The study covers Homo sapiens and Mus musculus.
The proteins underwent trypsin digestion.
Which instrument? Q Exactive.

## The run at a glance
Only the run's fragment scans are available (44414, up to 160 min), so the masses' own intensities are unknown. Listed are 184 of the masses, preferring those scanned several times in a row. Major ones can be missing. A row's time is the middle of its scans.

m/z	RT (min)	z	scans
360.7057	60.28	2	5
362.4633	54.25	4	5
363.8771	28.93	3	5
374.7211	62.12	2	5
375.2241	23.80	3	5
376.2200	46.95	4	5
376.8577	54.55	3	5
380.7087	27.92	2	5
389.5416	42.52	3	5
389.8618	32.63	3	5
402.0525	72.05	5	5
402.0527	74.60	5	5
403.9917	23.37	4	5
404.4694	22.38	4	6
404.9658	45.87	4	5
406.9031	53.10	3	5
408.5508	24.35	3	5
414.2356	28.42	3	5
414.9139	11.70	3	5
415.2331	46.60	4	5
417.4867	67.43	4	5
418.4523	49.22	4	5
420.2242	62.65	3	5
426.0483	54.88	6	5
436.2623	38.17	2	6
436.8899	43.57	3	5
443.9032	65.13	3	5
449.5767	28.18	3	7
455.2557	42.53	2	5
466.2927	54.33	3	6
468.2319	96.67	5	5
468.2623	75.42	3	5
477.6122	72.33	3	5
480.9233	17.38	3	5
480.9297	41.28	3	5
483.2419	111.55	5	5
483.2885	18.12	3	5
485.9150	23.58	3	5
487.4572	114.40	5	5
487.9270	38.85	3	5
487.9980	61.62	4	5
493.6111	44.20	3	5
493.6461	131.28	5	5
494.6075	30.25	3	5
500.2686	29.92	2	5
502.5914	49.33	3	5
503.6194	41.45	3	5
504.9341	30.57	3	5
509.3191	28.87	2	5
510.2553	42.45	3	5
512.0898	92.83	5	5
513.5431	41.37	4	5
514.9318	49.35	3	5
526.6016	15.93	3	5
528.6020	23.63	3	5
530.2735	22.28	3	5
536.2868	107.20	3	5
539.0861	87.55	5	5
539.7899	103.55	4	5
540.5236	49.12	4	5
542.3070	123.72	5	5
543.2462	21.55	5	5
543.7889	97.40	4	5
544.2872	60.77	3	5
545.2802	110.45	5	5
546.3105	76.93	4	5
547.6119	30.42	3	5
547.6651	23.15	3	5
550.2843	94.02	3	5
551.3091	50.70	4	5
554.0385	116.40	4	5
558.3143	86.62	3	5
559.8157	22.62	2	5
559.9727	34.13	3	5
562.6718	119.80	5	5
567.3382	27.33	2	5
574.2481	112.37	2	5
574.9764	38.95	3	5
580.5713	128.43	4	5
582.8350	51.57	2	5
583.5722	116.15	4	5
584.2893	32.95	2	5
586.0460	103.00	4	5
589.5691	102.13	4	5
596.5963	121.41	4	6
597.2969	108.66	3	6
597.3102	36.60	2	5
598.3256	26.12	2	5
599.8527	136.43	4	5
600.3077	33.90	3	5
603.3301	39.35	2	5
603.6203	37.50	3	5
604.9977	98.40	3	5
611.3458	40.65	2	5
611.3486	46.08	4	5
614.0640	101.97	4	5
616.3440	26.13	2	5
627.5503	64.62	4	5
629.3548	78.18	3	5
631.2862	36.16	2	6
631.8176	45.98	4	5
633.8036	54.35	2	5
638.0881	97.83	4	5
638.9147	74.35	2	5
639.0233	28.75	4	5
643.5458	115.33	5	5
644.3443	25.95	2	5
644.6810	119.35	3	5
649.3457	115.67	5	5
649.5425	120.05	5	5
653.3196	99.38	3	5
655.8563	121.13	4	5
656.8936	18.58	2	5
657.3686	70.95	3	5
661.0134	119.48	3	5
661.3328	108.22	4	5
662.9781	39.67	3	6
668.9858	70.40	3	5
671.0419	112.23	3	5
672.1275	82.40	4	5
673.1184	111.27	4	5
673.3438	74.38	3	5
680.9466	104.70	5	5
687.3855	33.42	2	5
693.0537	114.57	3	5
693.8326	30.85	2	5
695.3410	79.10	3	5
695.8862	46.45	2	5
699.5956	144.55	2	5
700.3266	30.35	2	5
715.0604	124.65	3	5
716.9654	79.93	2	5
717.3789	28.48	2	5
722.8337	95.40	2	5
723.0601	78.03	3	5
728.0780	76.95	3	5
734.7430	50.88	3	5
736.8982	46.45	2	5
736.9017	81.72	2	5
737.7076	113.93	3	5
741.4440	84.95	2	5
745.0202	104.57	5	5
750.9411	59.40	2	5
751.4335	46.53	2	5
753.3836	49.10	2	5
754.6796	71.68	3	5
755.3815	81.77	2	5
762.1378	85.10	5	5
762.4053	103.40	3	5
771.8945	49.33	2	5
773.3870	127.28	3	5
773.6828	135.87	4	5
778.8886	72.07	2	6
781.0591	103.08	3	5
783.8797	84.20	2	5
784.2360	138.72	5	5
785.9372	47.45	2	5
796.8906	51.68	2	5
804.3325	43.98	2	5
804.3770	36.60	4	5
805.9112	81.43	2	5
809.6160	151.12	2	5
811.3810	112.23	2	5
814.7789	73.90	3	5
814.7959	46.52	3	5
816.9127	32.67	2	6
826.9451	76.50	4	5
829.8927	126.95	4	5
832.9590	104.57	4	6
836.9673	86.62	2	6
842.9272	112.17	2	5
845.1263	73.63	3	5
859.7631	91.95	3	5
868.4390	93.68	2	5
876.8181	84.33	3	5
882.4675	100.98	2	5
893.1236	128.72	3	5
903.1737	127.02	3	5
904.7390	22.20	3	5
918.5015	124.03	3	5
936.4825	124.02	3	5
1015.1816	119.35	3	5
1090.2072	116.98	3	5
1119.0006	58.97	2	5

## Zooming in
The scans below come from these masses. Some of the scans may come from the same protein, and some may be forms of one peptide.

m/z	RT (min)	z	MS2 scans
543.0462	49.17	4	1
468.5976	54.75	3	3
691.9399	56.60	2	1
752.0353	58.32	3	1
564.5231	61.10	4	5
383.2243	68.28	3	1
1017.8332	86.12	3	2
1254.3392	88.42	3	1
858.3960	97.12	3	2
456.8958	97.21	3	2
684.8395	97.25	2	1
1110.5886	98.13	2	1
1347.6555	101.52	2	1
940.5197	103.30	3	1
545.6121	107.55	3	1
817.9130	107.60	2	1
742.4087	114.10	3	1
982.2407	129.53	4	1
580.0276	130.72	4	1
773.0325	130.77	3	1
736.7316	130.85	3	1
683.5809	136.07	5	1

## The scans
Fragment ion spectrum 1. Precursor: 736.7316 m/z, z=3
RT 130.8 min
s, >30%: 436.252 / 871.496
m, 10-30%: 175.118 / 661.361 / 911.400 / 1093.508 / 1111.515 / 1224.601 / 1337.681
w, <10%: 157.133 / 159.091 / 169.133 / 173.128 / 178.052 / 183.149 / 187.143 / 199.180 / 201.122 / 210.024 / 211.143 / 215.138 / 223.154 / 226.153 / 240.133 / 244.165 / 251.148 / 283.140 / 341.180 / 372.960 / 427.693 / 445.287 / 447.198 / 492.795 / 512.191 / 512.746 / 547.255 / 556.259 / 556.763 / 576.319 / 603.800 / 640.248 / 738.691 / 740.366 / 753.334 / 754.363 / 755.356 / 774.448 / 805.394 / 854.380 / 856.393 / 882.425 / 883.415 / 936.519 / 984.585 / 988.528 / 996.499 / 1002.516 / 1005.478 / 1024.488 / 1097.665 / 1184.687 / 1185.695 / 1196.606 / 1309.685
Peak annotations:
175.118  y1 +R
445.287  y4 +KAA
661.361  y6 +SE
774.448  y7 +L
871.496  y8 +P
436.252  y8^2
984.585  y9 +L
492.795  y9^2
1097.665  y10 +L
1184.687  y11 +S
512.191  b4
640.248  b5 +Q
753.334  b6 +L
854.380  b7 +T
427.693  b7^2
911.400  b8 +G
1024.488  b9 +L
512.746  b9^2
1111.515  b10 +S
556.259  b10^2
1224.601  b11 +L
1337.681  b12 +L
447.198  b8-H2O^2
1093.508  b10-H2O
547.255  b10-H2O^2
603.800  b11-H2O^2
1196.606  a11
1309.685  a12
173.128  internal LS-CO
183.149  internal LP-CO
187.143  internal LT-CO
201.122  internal LS
211.143  internal LP
215.138  internal LT
556.763  b10^2 13C
1185.695  y11 13C
Likeliest peptide: C[Pyro-carbamidomethyl]RPDQLTGLSLLPLSEKAAR - 70%

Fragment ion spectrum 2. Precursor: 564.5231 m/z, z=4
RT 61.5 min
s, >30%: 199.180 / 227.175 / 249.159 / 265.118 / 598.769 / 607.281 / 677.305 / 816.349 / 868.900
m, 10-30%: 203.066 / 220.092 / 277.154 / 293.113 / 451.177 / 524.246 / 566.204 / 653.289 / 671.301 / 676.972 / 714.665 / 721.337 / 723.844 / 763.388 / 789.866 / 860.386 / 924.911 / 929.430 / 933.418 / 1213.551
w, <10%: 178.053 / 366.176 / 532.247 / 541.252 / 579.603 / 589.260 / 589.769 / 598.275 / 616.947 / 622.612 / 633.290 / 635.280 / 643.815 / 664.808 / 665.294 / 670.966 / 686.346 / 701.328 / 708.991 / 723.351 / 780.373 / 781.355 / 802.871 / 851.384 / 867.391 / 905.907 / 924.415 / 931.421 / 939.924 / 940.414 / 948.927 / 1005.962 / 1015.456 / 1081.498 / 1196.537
Peak annotations:
220.092  y2 +SN
451.177  y5 +GSS
566.204  y6 +N[Deamidated]
1213.551  y11
607.281  y11^2
721.337  y13^2 +LD
789.866  y14^2 +H
868.900  y16^2 +GT
579.603  y16^3
933.418  y17^2 +E
622.612  y17^3
676.972  y18^3 +Y
714.665  y19^3 +L
227.175  b2 +IL
203.066  y2-NH3
1196.537  y11-NH3
598.275  y11-H2O^2
598.769  y11-NH3^2
781.355  y14-NH3^2
860.386  y16-NH3^2
924.415  y17-H2O^2
924.911  y17-NH3^2
199.180  a2
249.159  internal LY-CO
265.118  internal YE-CO
277.154  internal LY
293.113  internal YE
366.176  internal HLD
763.388  internal PERKHN[Deamidated]
677.305  y18^3 13C
Likeliest peptide: ILYEGTHLDPERKHN[Deamidated]GSSSN - 95%

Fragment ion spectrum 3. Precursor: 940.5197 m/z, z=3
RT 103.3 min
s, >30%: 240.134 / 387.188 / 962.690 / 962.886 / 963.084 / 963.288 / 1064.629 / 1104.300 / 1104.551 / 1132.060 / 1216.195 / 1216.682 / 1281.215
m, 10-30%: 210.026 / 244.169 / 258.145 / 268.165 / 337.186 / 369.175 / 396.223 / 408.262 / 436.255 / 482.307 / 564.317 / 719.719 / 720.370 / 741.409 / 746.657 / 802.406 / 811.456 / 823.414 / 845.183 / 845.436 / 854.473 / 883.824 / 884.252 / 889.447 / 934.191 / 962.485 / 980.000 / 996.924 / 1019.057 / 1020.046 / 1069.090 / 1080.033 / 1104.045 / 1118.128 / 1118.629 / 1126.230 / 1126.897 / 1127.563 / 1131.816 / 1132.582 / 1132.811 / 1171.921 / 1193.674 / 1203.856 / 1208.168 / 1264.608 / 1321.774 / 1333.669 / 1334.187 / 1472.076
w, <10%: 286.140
Peak annotations: no assignments
Likeliest peptide: no reliable match

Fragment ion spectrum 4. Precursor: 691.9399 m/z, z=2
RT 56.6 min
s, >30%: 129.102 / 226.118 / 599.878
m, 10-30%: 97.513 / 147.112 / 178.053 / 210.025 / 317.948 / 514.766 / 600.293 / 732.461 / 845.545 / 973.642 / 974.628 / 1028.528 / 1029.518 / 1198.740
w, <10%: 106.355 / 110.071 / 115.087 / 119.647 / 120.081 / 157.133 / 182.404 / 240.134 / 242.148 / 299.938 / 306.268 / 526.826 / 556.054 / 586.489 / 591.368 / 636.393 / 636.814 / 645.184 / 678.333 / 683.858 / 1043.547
Peak annotations:
147.112  y1 +K
732.461  y7
845.545  y8 +L
973.642  y9 +K
1198.740  y11 +PQ
599.878  y11^2
129.102  y1-H2O
591.368  y11-NH3^2
157.133  a2
Likeliest peptide: LAPQKLSVGTLKK - 90%

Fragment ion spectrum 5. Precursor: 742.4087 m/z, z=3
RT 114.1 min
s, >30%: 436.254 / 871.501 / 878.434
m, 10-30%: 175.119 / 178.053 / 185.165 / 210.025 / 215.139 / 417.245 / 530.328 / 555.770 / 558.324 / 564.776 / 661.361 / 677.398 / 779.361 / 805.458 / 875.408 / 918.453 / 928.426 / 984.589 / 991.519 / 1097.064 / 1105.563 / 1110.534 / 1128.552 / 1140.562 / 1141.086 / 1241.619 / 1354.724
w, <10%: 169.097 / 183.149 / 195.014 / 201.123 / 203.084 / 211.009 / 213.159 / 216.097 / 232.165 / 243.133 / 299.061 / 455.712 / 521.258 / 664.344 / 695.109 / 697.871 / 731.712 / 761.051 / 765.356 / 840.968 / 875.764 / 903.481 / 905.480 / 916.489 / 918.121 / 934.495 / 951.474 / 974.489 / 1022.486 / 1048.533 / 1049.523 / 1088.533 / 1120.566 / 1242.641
Peak annotations:
175.119  y1 +R
661.361  y6
871.501  y8 +PL
436.254  y8^2
984.589  y9 +L
928.426  b8
521.258  b9^2 +L
1128.552  b10 +S
564.776  b10^2
1241.619  b11 +L
1354.724  b12 +L
455.712  b8-H2O^2
1110.534  b10-H2O
555.770  b10-H2O^2
Likeliest peptide: C[Carbamidomethyl]RPDQLTGLSLLPLSEKAAR - 90%

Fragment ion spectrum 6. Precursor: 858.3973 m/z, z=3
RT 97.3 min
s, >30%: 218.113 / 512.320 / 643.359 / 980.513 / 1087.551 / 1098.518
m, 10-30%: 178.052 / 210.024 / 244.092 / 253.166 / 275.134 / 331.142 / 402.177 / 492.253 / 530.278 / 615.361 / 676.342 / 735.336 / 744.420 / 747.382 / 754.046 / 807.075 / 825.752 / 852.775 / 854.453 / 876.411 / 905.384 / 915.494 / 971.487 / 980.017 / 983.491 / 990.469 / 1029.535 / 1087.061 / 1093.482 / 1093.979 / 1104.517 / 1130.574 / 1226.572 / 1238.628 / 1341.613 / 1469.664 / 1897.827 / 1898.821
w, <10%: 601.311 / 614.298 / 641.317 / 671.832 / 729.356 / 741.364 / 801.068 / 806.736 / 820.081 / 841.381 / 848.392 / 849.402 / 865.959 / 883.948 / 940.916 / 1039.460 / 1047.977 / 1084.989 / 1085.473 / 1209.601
Peak annotations:
218.113  y2 +AQ
275.134  y3 +G
676.342  y6 +KC[Carbamidomethyl]L
747.382  y7 +A
876.411  y8 +E
990.469  y9 +N
1104.517  y10 +N
512.320  b4
643.359  b5 +M
854.453  b7 +PN
983.491  b8 +E
492.253  b8^2
1098.518  b9 +D
1226.572  b10 +Q
1469.664  b12 +NE
735.336  b12^2
1897.827  b16
1093.482  b18^2 +KC[Carbamidomethyl]
253.166  b2-NH3
905.384  b15-NH3^2
940.916  b16-NH3^2
615.361  a5
244.092  internal NE
331.142  internal C[Carbamidomethyl]LG
402.177  internal C[Carbamidomethyl]LGA
530.278  internal RLEM
1093.979  b18^2 13C
1898.821  b16 13C
Likeliest peptide: LRLEMPNEDQNENNEAKC[Carbamidomethyl]LGAQ - 99%

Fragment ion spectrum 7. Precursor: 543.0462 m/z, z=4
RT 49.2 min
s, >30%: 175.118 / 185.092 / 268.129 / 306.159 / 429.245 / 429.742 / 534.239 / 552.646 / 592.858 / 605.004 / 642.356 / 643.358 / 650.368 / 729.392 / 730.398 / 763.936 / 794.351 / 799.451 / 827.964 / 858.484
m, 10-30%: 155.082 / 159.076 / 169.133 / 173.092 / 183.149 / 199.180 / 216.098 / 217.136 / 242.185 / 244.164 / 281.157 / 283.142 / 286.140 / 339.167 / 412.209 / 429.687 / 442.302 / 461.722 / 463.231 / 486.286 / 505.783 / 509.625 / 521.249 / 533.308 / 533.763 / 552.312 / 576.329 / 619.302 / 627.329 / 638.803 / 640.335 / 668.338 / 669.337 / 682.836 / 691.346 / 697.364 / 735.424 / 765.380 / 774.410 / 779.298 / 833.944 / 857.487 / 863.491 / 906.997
Peak annotations:
592.858  y11^2
650.368  y12^2 +D
735.424  y14^2 +GI
763.936  y15^2 +G
509.625  y15^3
799.451  y16^2 +A
533.308  y16^3
827.964  y17^2 +G
552.312  y17^3
863.491  y18^2 +A
906.997  y19^2 +S
605.004  y19^3
185.092  b2 +[Acetyl]-AA
286.140  b3 +T
268.129  b3-H2O
339.167  b4-H2O
216.098  internal SAG
552.646  y17^3 13C
Likeliest peptide: [Acetyl]-AATASAGAGGIDGKPRTSPKSVK - 90%

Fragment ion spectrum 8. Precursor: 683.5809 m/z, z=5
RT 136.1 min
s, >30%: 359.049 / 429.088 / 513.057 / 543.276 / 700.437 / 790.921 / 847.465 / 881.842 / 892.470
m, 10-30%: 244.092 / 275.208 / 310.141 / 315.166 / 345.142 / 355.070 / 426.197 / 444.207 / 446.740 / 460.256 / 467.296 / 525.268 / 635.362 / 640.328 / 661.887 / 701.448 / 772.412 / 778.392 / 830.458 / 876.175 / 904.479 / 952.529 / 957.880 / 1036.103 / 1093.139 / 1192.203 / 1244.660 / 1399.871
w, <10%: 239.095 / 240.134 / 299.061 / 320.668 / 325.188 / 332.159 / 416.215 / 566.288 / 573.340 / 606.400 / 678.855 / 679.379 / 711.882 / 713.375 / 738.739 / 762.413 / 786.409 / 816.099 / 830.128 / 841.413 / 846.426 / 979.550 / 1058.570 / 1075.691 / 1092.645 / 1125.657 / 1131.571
Peak annotations:
275.208  y2 +KK
606.400  y5 +FAI
1075.691  y9
1399.871  y12 +PQV
700.437  y12^2
467.296  y12^3
979.550  y17^2
1036.103  y18^2 +L
1092.645  y19^2 +I
1192.203  y21^2 +AK
881.842  y23^3 +PY
957.880  y25^3 +PM
444.207  b5
543.276  b6 +V
640.328  b7 +P
240.134  b3-H2O
426.197  b5-H2O
525.268  b6-H2O
416.215  a5
244.092  internal GAD
315.166  internal NSI
325.188  internal PQV
332.159  internal PYA
345.142  internal TGAD
460.256  internal PYAK
573.340  internal PYAKI
1093.139  y19^2 13C
Likeliest peptide: VTGADVPMPYAKILEDNSIPQVKDIIFAIKK - 90%

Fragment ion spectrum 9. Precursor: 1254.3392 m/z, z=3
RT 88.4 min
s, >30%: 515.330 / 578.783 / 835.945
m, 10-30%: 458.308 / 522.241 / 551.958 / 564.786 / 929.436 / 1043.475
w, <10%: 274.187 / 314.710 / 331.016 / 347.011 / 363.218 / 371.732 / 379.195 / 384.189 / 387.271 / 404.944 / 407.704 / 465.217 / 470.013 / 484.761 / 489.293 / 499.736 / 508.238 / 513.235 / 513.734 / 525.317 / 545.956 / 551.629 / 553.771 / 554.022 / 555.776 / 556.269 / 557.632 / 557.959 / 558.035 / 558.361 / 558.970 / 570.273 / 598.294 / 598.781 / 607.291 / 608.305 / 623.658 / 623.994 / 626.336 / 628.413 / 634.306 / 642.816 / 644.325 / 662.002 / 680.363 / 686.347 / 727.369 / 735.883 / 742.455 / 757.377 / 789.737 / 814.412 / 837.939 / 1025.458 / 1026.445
Peak annotations: no assignments
Likeliest peptide: no reliable match

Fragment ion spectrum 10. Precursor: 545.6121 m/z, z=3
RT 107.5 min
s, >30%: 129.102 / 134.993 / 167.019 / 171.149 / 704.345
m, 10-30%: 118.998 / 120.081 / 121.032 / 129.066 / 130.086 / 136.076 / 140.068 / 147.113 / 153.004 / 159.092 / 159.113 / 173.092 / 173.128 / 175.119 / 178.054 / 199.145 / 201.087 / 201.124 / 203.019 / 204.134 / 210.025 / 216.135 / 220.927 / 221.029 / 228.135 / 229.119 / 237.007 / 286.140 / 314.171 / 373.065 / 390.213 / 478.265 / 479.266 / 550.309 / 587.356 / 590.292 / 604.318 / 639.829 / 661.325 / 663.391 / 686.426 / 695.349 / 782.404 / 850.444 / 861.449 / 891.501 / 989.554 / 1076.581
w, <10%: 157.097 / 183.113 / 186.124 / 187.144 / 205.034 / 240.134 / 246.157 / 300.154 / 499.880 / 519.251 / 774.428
Peak annotations:
147.113  y1 +K
204.134  y2 +G
390.213  y3 +W
519.251  y4 +E
590.292  y5 +A
661.325  y6 +A
774.428  y7 +L
861.449  y8 +S
989.554  y9 +K
1076.581  y10 +S
604.318  y11^2 +M
639.829  y12^2 +A
704.345  y13^2 +E
782.404  y15^2 +GV
129.066  b2 +AG
228.135  b3 +V
129.102  y1-H2O
130.086  y1-NH3
186.124  y2-H2O
695.349  y13-H2O^2
286.140  internal GVE
300.154  internal VEA
159.092  imm. W
Likeliest peptide: AGVEAMSKSLAAEWGK - 99%

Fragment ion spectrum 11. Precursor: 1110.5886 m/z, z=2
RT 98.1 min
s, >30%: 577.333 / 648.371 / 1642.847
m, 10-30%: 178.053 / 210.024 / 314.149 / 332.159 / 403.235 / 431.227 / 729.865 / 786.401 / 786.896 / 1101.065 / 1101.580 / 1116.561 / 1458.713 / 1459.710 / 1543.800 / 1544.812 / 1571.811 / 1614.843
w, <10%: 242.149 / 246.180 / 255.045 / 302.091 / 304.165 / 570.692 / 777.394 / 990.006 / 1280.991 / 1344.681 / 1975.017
Peak annotations: no assignments
Likeliest peptide: no peptide assigned

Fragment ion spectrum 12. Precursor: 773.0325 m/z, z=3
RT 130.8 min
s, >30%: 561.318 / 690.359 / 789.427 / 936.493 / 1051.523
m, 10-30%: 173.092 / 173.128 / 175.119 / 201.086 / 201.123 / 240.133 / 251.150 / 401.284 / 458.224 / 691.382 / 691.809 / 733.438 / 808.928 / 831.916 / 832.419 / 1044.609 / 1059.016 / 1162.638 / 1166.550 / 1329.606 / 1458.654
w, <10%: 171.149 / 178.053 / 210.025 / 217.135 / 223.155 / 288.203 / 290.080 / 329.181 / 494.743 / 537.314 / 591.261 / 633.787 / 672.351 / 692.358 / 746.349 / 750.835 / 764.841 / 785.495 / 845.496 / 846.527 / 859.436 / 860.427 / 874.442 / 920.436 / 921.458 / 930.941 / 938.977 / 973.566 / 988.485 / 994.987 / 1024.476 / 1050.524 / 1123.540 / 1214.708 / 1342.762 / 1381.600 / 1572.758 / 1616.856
Peak annotations:
175.119  y1 +R
288.203  y2 +L
401.284  y3 +L
561.318  y4 +C[Carbamidomethyl]
690.359  y5 +E
789.427  y6 +V
936.493  y7 +F
1051.523  y8 +D
1166.550  y9 +D
1329.606  y10 +Y
1458.654  y11 +E
201.086  b2 +AE
329.181  b3 +K
458.224  b4 +E
746.349  b6 +C[Carbamidomethyl]K
859.436  b7 +I
988.485  b8 +E
494.743  b8^2
633.787  b10^2 +YD
1381.600  b11 +D
764.841  b12^2 +F
672.351  y5-H2O
173.092  a2
290.080  internal EC[Carbamidomethyl]
Likeliest peptide: AEKEC[Carbamidomethyl]KIEYDDFVEC[Carbamidomethyl]LLR - 99%

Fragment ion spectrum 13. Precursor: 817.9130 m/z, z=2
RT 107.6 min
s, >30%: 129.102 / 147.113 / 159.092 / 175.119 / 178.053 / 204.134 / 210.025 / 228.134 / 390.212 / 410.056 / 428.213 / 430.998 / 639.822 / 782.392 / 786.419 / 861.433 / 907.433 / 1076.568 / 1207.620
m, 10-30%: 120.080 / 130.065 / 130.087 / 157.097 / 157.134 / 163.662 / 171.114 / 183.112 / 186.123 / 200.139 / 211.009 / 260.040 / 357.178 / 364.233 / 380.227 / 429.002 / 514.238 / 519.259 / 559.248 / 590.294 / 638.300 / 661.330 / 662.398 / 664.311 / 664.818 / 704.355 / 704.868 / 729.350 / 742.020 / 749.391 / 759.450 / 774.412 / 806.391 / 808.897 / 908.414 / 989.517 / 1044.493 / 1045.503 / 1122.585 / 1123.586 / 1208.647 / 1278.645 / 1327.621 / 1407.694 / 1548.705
Same neutral mass as scan 10, at another charge and at about the same time. The peaks in common include that scan's y5, y6, y7, y8, y10, y12^2, y13^2 and y15^2.
Peak annotations:
147.113  y1 +K
204.134  y2 +G
390.212  y3 +W
519.259  y4 +E
590.294  y5 +A
661.330  y6 +A
774.412  y7 +L
861.433  y8 +S
1076.568  y10 +SK
1207.620  y11 +M
1278.645  y12 +A
639.822  y12^2
1407.694  y13 +E
704.355  y13^2
782.392  y15^2 +GV
228.134  b3 +AGV
357.178  b4 +E
428.213  b5 +A
559.248  b6 +M
129.102  y1-H2O
130.087  y1-NH3
186.123  y2-H2O
200.139  a3
808.897  precursor-H2O^2
157.097  internal GV
159.092  imm. W
Likeliest peptide: AGVEAMSKSLAAEWGK - 99%

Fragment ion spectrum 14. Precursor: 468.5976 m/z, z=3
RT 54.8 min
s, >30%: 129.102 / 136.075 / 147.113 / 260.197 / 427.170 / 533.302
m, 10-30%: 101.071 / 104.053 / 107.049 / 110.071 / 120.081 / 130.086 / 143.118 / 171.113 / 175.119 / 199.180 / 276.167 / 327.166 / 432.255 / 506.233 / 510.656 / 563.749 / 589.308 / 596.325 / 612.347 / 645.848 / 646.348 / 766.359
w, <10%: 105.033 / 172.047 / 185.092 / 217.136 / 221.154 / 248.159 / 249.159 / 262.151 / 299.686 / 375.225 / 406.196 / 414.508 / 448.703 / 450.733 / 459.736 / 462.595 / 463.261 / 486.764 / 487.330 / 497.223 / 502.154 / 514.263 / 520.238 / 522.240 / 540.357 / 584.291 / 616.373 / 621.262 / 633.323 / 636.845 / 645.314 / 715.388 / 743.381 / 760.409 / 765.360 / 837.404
Peak annotations:
175.119  y1 +R
262.151  y2 +S
432.255  y4 +GL
533.302  y5 +T
589.308  y10^2
645.848  y11^2 +L
249.159  b4^2
612.347  b5 +D
743.381  b6 +M
486.764  b8^2 +KT
636.845  y11-H2O^2
199.180  a2
715.388  a6
462.595  precursor-H2O^3
104.053  imm. M
646.348  y11^2 13C
Likeliest peptide: LLNRDMKTGLSR - 99%

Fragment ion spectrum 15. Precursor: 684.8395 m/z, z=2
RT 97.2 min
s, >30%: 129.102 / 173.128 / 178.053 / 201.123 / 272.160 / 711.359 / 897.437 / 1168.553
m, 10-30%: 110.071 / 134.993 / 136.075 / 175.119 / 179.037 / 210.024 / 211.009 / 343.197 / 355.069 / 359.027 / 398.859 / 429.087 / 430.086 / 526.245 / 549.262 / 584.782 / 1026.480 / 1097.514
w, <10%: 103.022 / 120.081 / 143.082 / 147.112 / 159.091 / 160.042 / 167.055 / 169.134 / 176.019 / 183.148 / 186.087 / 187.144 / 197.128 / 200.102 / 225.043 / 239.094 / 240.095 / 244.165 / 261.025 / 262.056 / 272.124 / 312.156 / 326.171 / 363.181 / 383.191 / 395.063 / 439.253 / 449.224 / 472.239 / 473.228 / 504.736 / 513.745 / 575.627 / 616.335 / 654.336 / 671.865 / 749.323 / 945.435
Peak annotations:
175.119  y1 +R
363.181  y3 +GM
526.245  y4 +Y
654.336  y5 +K
711.359  y6 +G
897.437  y7 +W
449.224  y7^2
1026.480  y8 +E
513.745  y8^2
1097.514  y9 +A
549.262  y9^2
1168.553  y10 +A
584.782  y10^2
201.123  b2 +SL
272.160  b3 +A
343.197  b4 +A
472.239  b5 +E
504.736  y8-H2O^2
173.128  a2
244.165  a3
143.082  internal AA
272.124  internal AAE
136.075  imm. Y
159.091  imm. W
Likeliest peptide: SLAAEWGKYGMR - 99%

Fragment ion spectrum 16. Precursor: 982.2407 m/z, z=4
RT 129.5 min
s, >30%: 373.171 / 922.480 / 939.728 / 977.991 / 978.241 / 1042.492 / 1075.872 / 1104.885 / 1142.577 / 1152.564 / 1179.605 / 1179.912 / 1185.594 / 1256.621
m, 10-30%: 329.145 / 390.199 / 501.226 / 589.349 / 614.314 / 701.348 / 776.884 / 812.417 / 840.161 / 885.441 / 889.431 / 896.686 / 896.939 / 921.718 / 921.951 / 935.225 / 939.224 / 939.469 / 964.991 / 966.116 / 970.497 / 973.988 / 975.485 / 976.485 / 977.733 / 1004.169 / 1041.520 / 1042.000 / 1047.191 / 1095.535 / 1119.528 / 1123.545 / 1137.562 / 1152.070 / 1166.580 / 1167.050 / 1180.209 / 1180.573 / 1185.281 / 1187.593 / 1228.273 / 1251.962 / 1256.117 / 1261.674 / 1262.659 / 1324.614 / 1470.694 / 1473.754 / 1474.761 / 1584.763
Peak annotations:
589.349  y5
1261.674  y11
1473.754  y13 +PD
922.480  y16^2 +VRD
1095.535  y19^2 +QCD
1152.070  y20^2 +I
1187.593  y21^2 +A
1256.117  y22^2 +H
970.497  y26^3
1004.169  y27^3 +T
1075.872  y29^3 +SQ
1104.885  y30^3 +S
1142.577  y31^3 +I
1185.281  y32^3 +Q
1228.273  y33^3 +E
1251.962  y34^3 +A
939.224  y34^4
373.171  b4
501.226  b5 +Q
614.314  b6 +I
701.348  b7 +S
776.884  b15^2
812.417  b16^2 +A
1042.000  b20^2
975.485  b19-H2O^2
1324.614  b25-NH3^2
977.733  precursor-H2O^4
977.991  precursor-NH3^4
329.145  internal AEQ
939.469  y34^4 13C
939.728  y34^4 13C2
978.241  precursor-NH3^4 13C
1152.564  y20^2 13C
1256.621  y22^2 13C
1474.761  y13 13C
Likeliest peptide: ATAEQISSQTGNKVHAIQCDVRDPDMVQNTVSELIK - 90%

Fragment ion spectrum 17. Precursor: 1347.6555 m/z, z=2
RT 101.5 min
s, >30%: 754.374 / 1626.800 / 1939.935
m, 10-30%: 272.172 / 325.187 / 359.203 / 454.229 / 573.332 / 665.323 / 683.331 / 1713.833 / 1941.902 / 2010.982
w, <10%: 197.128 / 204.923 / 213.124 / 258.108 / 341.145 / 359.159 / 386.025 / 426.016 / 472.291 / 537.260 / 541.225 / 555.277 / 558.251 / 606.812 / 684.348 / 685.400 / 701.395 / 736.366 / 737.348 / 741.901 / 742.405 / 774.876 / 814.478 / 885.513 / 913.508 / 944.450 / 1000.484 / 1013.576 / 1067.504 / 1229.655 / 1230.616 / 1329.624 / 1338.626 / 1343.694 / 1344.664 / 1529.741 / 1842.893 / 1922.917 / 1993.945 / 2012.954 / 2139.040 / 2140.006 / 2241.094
Peak annotations:
272.172  y2 +PR
359.203  y3 +S
472.291  y4 +L
573.332  y5 +T
701.395  y6 +Q
814.478  y7 +L
885.513  y8 +A
1013.576  y9 +Q
1229.655  y11 +SE
1343.694  y12 +N
1529.741  y14 +GE
1626.800  y15 +P
1713.833  y16 +S
1842.893  y17 +E
1939.935  y18 +P
2010.982  y19 +A
2139.040  y20 +Q
197.128  b2 +PV
325.187  b3 +Q
454.229  b4 +E
555.277  b5 +T
683.331  b6 +Q
754.374  b7 +A
1067.504  b10 +PES
1922.917  y18-NH3
1993.945  y19-NH3
537.260  b5-H2O
665.323  b6-H2O
736.366  b7-H2O
737.348  b7-NH3
1338.626  precursor-NH3^2
258.108  internal QE
341.145  internal QET-H2O
359.159  internal QET
Likeliest peptide: PVQETQAPESPGENSEQALQTLSPR picked at isotope +1 - 99%

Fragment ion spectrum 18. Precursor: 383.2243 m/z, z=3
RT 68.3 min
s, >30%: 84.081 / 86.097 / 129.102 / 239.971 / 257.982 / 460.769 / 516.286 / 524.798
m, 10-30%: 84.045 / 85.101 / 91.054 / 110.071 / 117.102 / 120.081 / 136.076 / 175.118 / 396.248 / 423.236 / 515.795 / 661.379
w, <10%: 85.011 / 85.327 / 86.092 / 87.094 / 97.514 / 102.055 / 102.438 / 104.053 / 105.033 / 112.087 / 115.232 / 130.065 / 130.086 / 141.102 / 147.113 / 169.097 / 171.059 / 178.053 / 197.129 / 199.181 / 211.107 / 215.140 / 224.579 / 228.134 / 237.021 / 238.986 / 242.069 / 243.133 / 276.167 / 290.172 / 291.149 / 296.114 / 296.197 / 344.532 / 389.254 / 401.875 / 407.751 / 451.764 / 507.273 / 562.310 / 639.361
Peak annotations:
175.118  y1 +R
276.167  y2 +T
423.236  y3 +F
290.172  y4^2 +R
396.248  y6^2 +IV
460.769  y7^2 +E
524.798  y8^2 +Q
228.134  b2 +VQ
562.310  y4-NH3
661.379  y5-NH3
451.764  y7-H2O^2
515.795  y8-H2O^2
516.286  y8-NH3^2
211.107  b2-NH3
215.140  internal EI-CO
243.133  internal EI
84.045  imm. E-H2O
86.097  imm. L/I
102.055  imm. E
112.087  imm. R-NH3
120.081  imm. F
Likeliest peptide: VQEIVRFTR - 99%

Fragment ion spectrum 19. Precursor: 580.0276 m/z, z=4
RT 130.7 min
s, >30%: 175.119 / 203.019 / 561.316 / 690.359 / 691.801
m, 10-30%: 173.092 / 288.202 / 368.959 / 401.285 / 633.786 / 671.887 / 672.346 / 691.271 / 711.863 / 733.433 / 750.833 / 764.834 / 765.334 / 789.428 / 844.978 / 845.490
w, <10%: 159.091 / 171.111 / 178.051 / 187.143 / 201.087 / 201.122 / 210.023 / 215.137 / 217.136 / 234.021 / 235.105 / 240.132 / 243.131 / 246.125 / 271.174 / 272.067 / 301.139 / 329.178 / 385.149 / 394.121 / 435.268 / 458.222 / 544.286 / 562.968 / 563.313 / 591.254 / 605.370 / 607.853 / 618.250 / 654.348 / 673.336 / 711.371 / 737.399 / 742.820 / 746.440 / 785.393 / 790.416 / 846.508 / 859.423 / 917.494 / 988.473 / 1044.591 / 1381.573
The same neutral mass as scan 12, at another charge and at about the same time. Shared peaks include that scan's b10^2, b12^2, y1, y2, y3, y4, y5 and y6.
Peak annotations:
175.119  y1 +R
288.202  y2 +L
401.285  y3 +L
561.316  y4 +C[Carbamidomethyl]
690.359  y5 +E
789.428  y6 +V
201.087  b2 +AE
329.178  b3 +K
458.222  b4 +E
618.250  b5 +C[Carbamidomethyl]
859.423  b7 +KI
988.473  b8 +E
633.786  b10^2 +YD
764.834  b12^2 +DF
271.174  y2-NH3
544.286  y4-NH3
672.346  y5-H2O
673.336  y5-NH3
173.092  a2
215.137  internal IE-CO
243.131  internal IE
394.121  internal YDD
765.334  b12^2 13C
Likeliest peptide: AEKEC[Carbamidomethyl]KIEYDDFVEC[Carbamidomethyl]LLR - 99%

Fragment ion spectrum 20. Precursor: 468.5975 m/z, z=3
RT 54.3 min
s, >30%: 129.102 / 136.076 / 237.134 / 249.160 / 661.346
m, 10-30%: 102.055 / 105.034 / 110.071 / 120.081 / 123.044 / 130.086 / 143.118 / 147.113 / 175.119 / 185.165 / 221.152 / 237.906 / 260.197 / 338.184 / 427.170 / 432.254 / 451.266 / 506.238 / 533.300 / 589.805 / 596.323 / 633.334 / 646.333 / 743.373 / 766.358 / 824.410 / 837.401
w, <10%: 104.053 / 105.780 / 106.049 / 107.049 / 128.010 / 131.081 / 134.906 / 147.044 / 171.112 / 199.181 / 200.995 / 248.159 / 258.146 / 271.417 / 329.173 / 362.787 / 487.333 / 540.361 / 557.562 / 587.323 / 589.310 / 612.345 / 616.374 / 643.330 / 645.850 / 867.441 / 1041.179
The same precursor as scan 14 and at about the same time. Recurring here: scan 14's b4^2, b5, b6, y1, y4, y5, y10^2 and y11^2.
Peak annotations:
175.119  y1 +R
432.254  y4 +GLS
533.300  y5 +T
589.310  y10^2
645.850  y11^2 +L
249.160  b4^2
612.345  b5 +D
743.373  b6 +M
258.146  y5-H2O^2
199.181  a2
104.053  imm. M
Likeliest peptide: LLNRDMKTGLSR - 99%

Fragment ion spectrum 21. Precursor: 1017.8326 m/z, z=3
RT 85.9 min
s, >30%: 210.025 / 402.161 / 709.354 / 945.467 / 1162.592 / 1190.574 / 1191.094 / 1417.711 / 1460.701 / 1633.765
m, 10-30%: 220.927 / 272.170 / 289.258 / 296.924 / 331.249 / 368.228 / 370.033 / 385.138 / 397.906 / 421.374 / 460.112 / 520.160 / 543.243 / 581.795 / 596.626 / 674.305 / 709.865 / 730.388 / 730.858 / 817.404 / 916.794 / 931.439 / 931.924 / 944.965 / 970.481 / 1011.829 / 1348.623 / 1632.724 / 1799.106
Peak annotations:
730.388  y6
1162.592  y10
581.795  y10^2
1348.623  y12 +GE
1633.765  y15 +PST
817.404  y15^2
1417.711  b14
709.354  b14^2
944.965  b19^2
1011.829  precursor-NH3^3
945.467  b19^2 13C
Likeliest peptide: ALSAPRADAKAYSDPSTGEPATYGELQQR picked at isotope +1 - 60%

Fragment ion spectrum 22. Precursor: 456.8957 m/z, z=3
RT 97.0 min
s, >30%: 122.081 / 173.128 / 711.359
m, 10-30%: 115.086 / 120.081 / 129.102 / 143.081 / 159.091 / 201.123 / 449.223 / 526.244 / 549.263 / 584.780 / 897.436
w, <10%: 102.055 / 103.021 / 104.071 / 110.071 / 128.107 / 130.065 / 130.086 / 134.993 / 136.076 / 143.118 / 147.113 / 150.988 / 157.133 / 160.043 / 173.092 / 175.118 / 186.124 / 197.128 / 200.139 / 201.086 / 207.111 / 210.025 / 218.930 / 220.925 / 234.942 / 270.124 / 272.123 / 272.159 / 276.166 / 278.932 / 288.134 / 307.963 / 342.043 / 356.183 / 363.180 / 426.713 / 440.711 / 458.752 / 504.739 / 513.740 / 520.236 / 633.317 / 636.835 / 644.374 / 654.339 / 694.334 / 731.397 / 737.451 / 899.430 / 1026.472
The same neutral mass as scan 15, in a different charge state and at about the same time. The peaks in common include scan 15's y5, y6, y7, y7^2, y8, y8^2, y9^2 and y10^2.
Peak annotations:
175.118  y1 +R
363.180  y3 +GM
526.244  y4 +Y
654.339  y5 +K
711.359  y6 +G
356.183  y6^2
897.436  y7 +W
449.223  y7^2
1026.472  y8 +E
513.740  y8^2
549.263  y9^2 +A
584.780  y10^2 +A
201.123  b2 +SL
272.159  b3 +A
694.334  y6-NH3
440.711  y7-NH3^2
504.739  y8-H2O^2
173.128  a2
115.086  internal AA-CO
143.081  internal AA
173.092  internal AE-CO
186.124  internal GK
201.086  internal AE
272.123  internal AAE
102.055  imm. E
136.076  imm. Y
159.091  imm. W
Likeliest peptide: SLAAEWGKYGMR - 99%

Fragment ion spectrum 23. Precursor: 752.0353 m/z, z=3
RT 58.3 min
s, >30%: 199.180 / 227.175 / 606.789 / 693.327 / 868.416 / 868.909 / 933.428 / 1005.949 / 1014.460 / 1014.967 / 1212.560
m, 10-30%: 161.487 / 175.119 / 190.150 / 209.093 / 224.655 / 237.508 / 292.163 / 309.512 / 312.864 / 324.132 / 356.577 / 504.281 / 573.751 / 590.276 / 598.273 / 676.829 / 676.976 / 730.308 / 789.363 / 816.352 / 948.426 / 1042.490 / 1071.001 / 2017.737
Compared with scan 2, the neutral mass is about 0.98 Da lighter. Shared peaks include scan 2's b2. Shifted by that mass, divided by the ion's charge: scan 2's y11 to 1212.560, y11^2 to 606.789, y14^2 to 789.363, y16^2 to 868.416.
Peak annotations:
1212.560  y11
606.789  y11^2
789.363  y14^2 +HLD
868.416  y16^2 +GT
1014.460  y18^2 +YE
1071.001  y19^2 +L
227.175  b2 +IL
598.273  y11-NH3^2
1005.949  y18-NH3^2
199.180  a2
1014.967  y18^2 13C
Likeliest peptide: ILYEGTHLDPERKHNGSSSN - 90%

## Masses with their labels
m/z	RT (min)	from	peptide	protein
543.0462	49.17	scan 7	[Acetyl]-AATASAGAGGIDGKPRTSPKSVK	SLC25A11
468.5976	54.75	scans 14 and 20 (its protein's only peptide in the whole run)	LLNRDMKTGLSR	MIEF1 (rests on one peptide)
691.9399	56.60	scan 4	LAPQKLSVGTLKK	RPUSD4
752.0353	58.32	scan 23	ILYEGTHLDPERKHNGSSSN	COX20
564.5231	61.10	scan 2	ILYEGTHLDPERKHN[Deamidated]GSSSN	COX20
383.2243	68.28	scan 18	VQEIVRFTR	RPUSD4
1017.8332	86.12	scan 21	ALSAPRADAKAYSDPSTGEPATYGELQQR picked at isotope +1 (uncertain)	PLEC, if the peptide is right
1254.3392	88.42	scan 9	unknown	-
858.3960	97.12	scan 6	LRLEMPNEDQNENNEAKC[Carbamidomethyl]LGAQ	RPUSD4
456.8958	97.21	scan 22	SLAAEWGKYGMR	DECR1
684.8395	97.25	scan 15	SLAAEWGKYGMR	DECR1
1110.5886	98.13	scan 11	unknown	-
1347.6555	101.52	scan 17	PVQETQAPESPGENSEQALQTLSPR picked at isotope +1	MAVS
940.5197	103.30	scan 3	unknown	-
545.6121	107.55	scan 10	AGVEAMSKSLAAEWGK	DECR1
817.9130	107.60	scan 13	AGVEAMSKSLAAEWGK	DECR1
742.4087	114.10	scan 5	C[Carbamidomethyl]RPDQLTGLSLLPLSEKAAR	PLEC
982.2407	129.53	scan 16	ATAEQISSQTGNKVHAIQCDVRDPDMVQNTVSELIK	DECR1
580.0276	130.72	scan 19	AEKEC[Carbamidomethyl]KIEYDDFVEC[Carbamidomethyl]LLR	NDUFS5
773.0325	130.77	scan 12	AEKEC[Carbamidomethyl]KIEYDDFVEC[Carbamidomethyl]LLR	NDUFS5
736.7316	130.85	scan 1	C[Pyro-carbamidomethyl]RPDQLTGLSLLPLSEKAAR (uncertain)	PLEC, if the peptide is right
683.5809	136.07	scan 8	VTGADVPMPYAKILEDNSIPQVKDIIFAIKK	PDHB

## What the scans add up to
- Scans 4, 6 and 18: 3 peptides of Pseudouridylate synthase RPUSD4, mitochondrial (RPUSD4, Q96CM3). These scans cover residues 73-81, 295-307 and 356-377 of its 377 residues.
- Scans 10, 13, 15, 16 and 22: 3 peptides of 2,4-dienoyl-CoA reductase [(3E)-enoyl-CoA-producing], mitochondrial (DECR1, Q16698). These scans cover residues 98-133 and 215-234 of its 335 residues.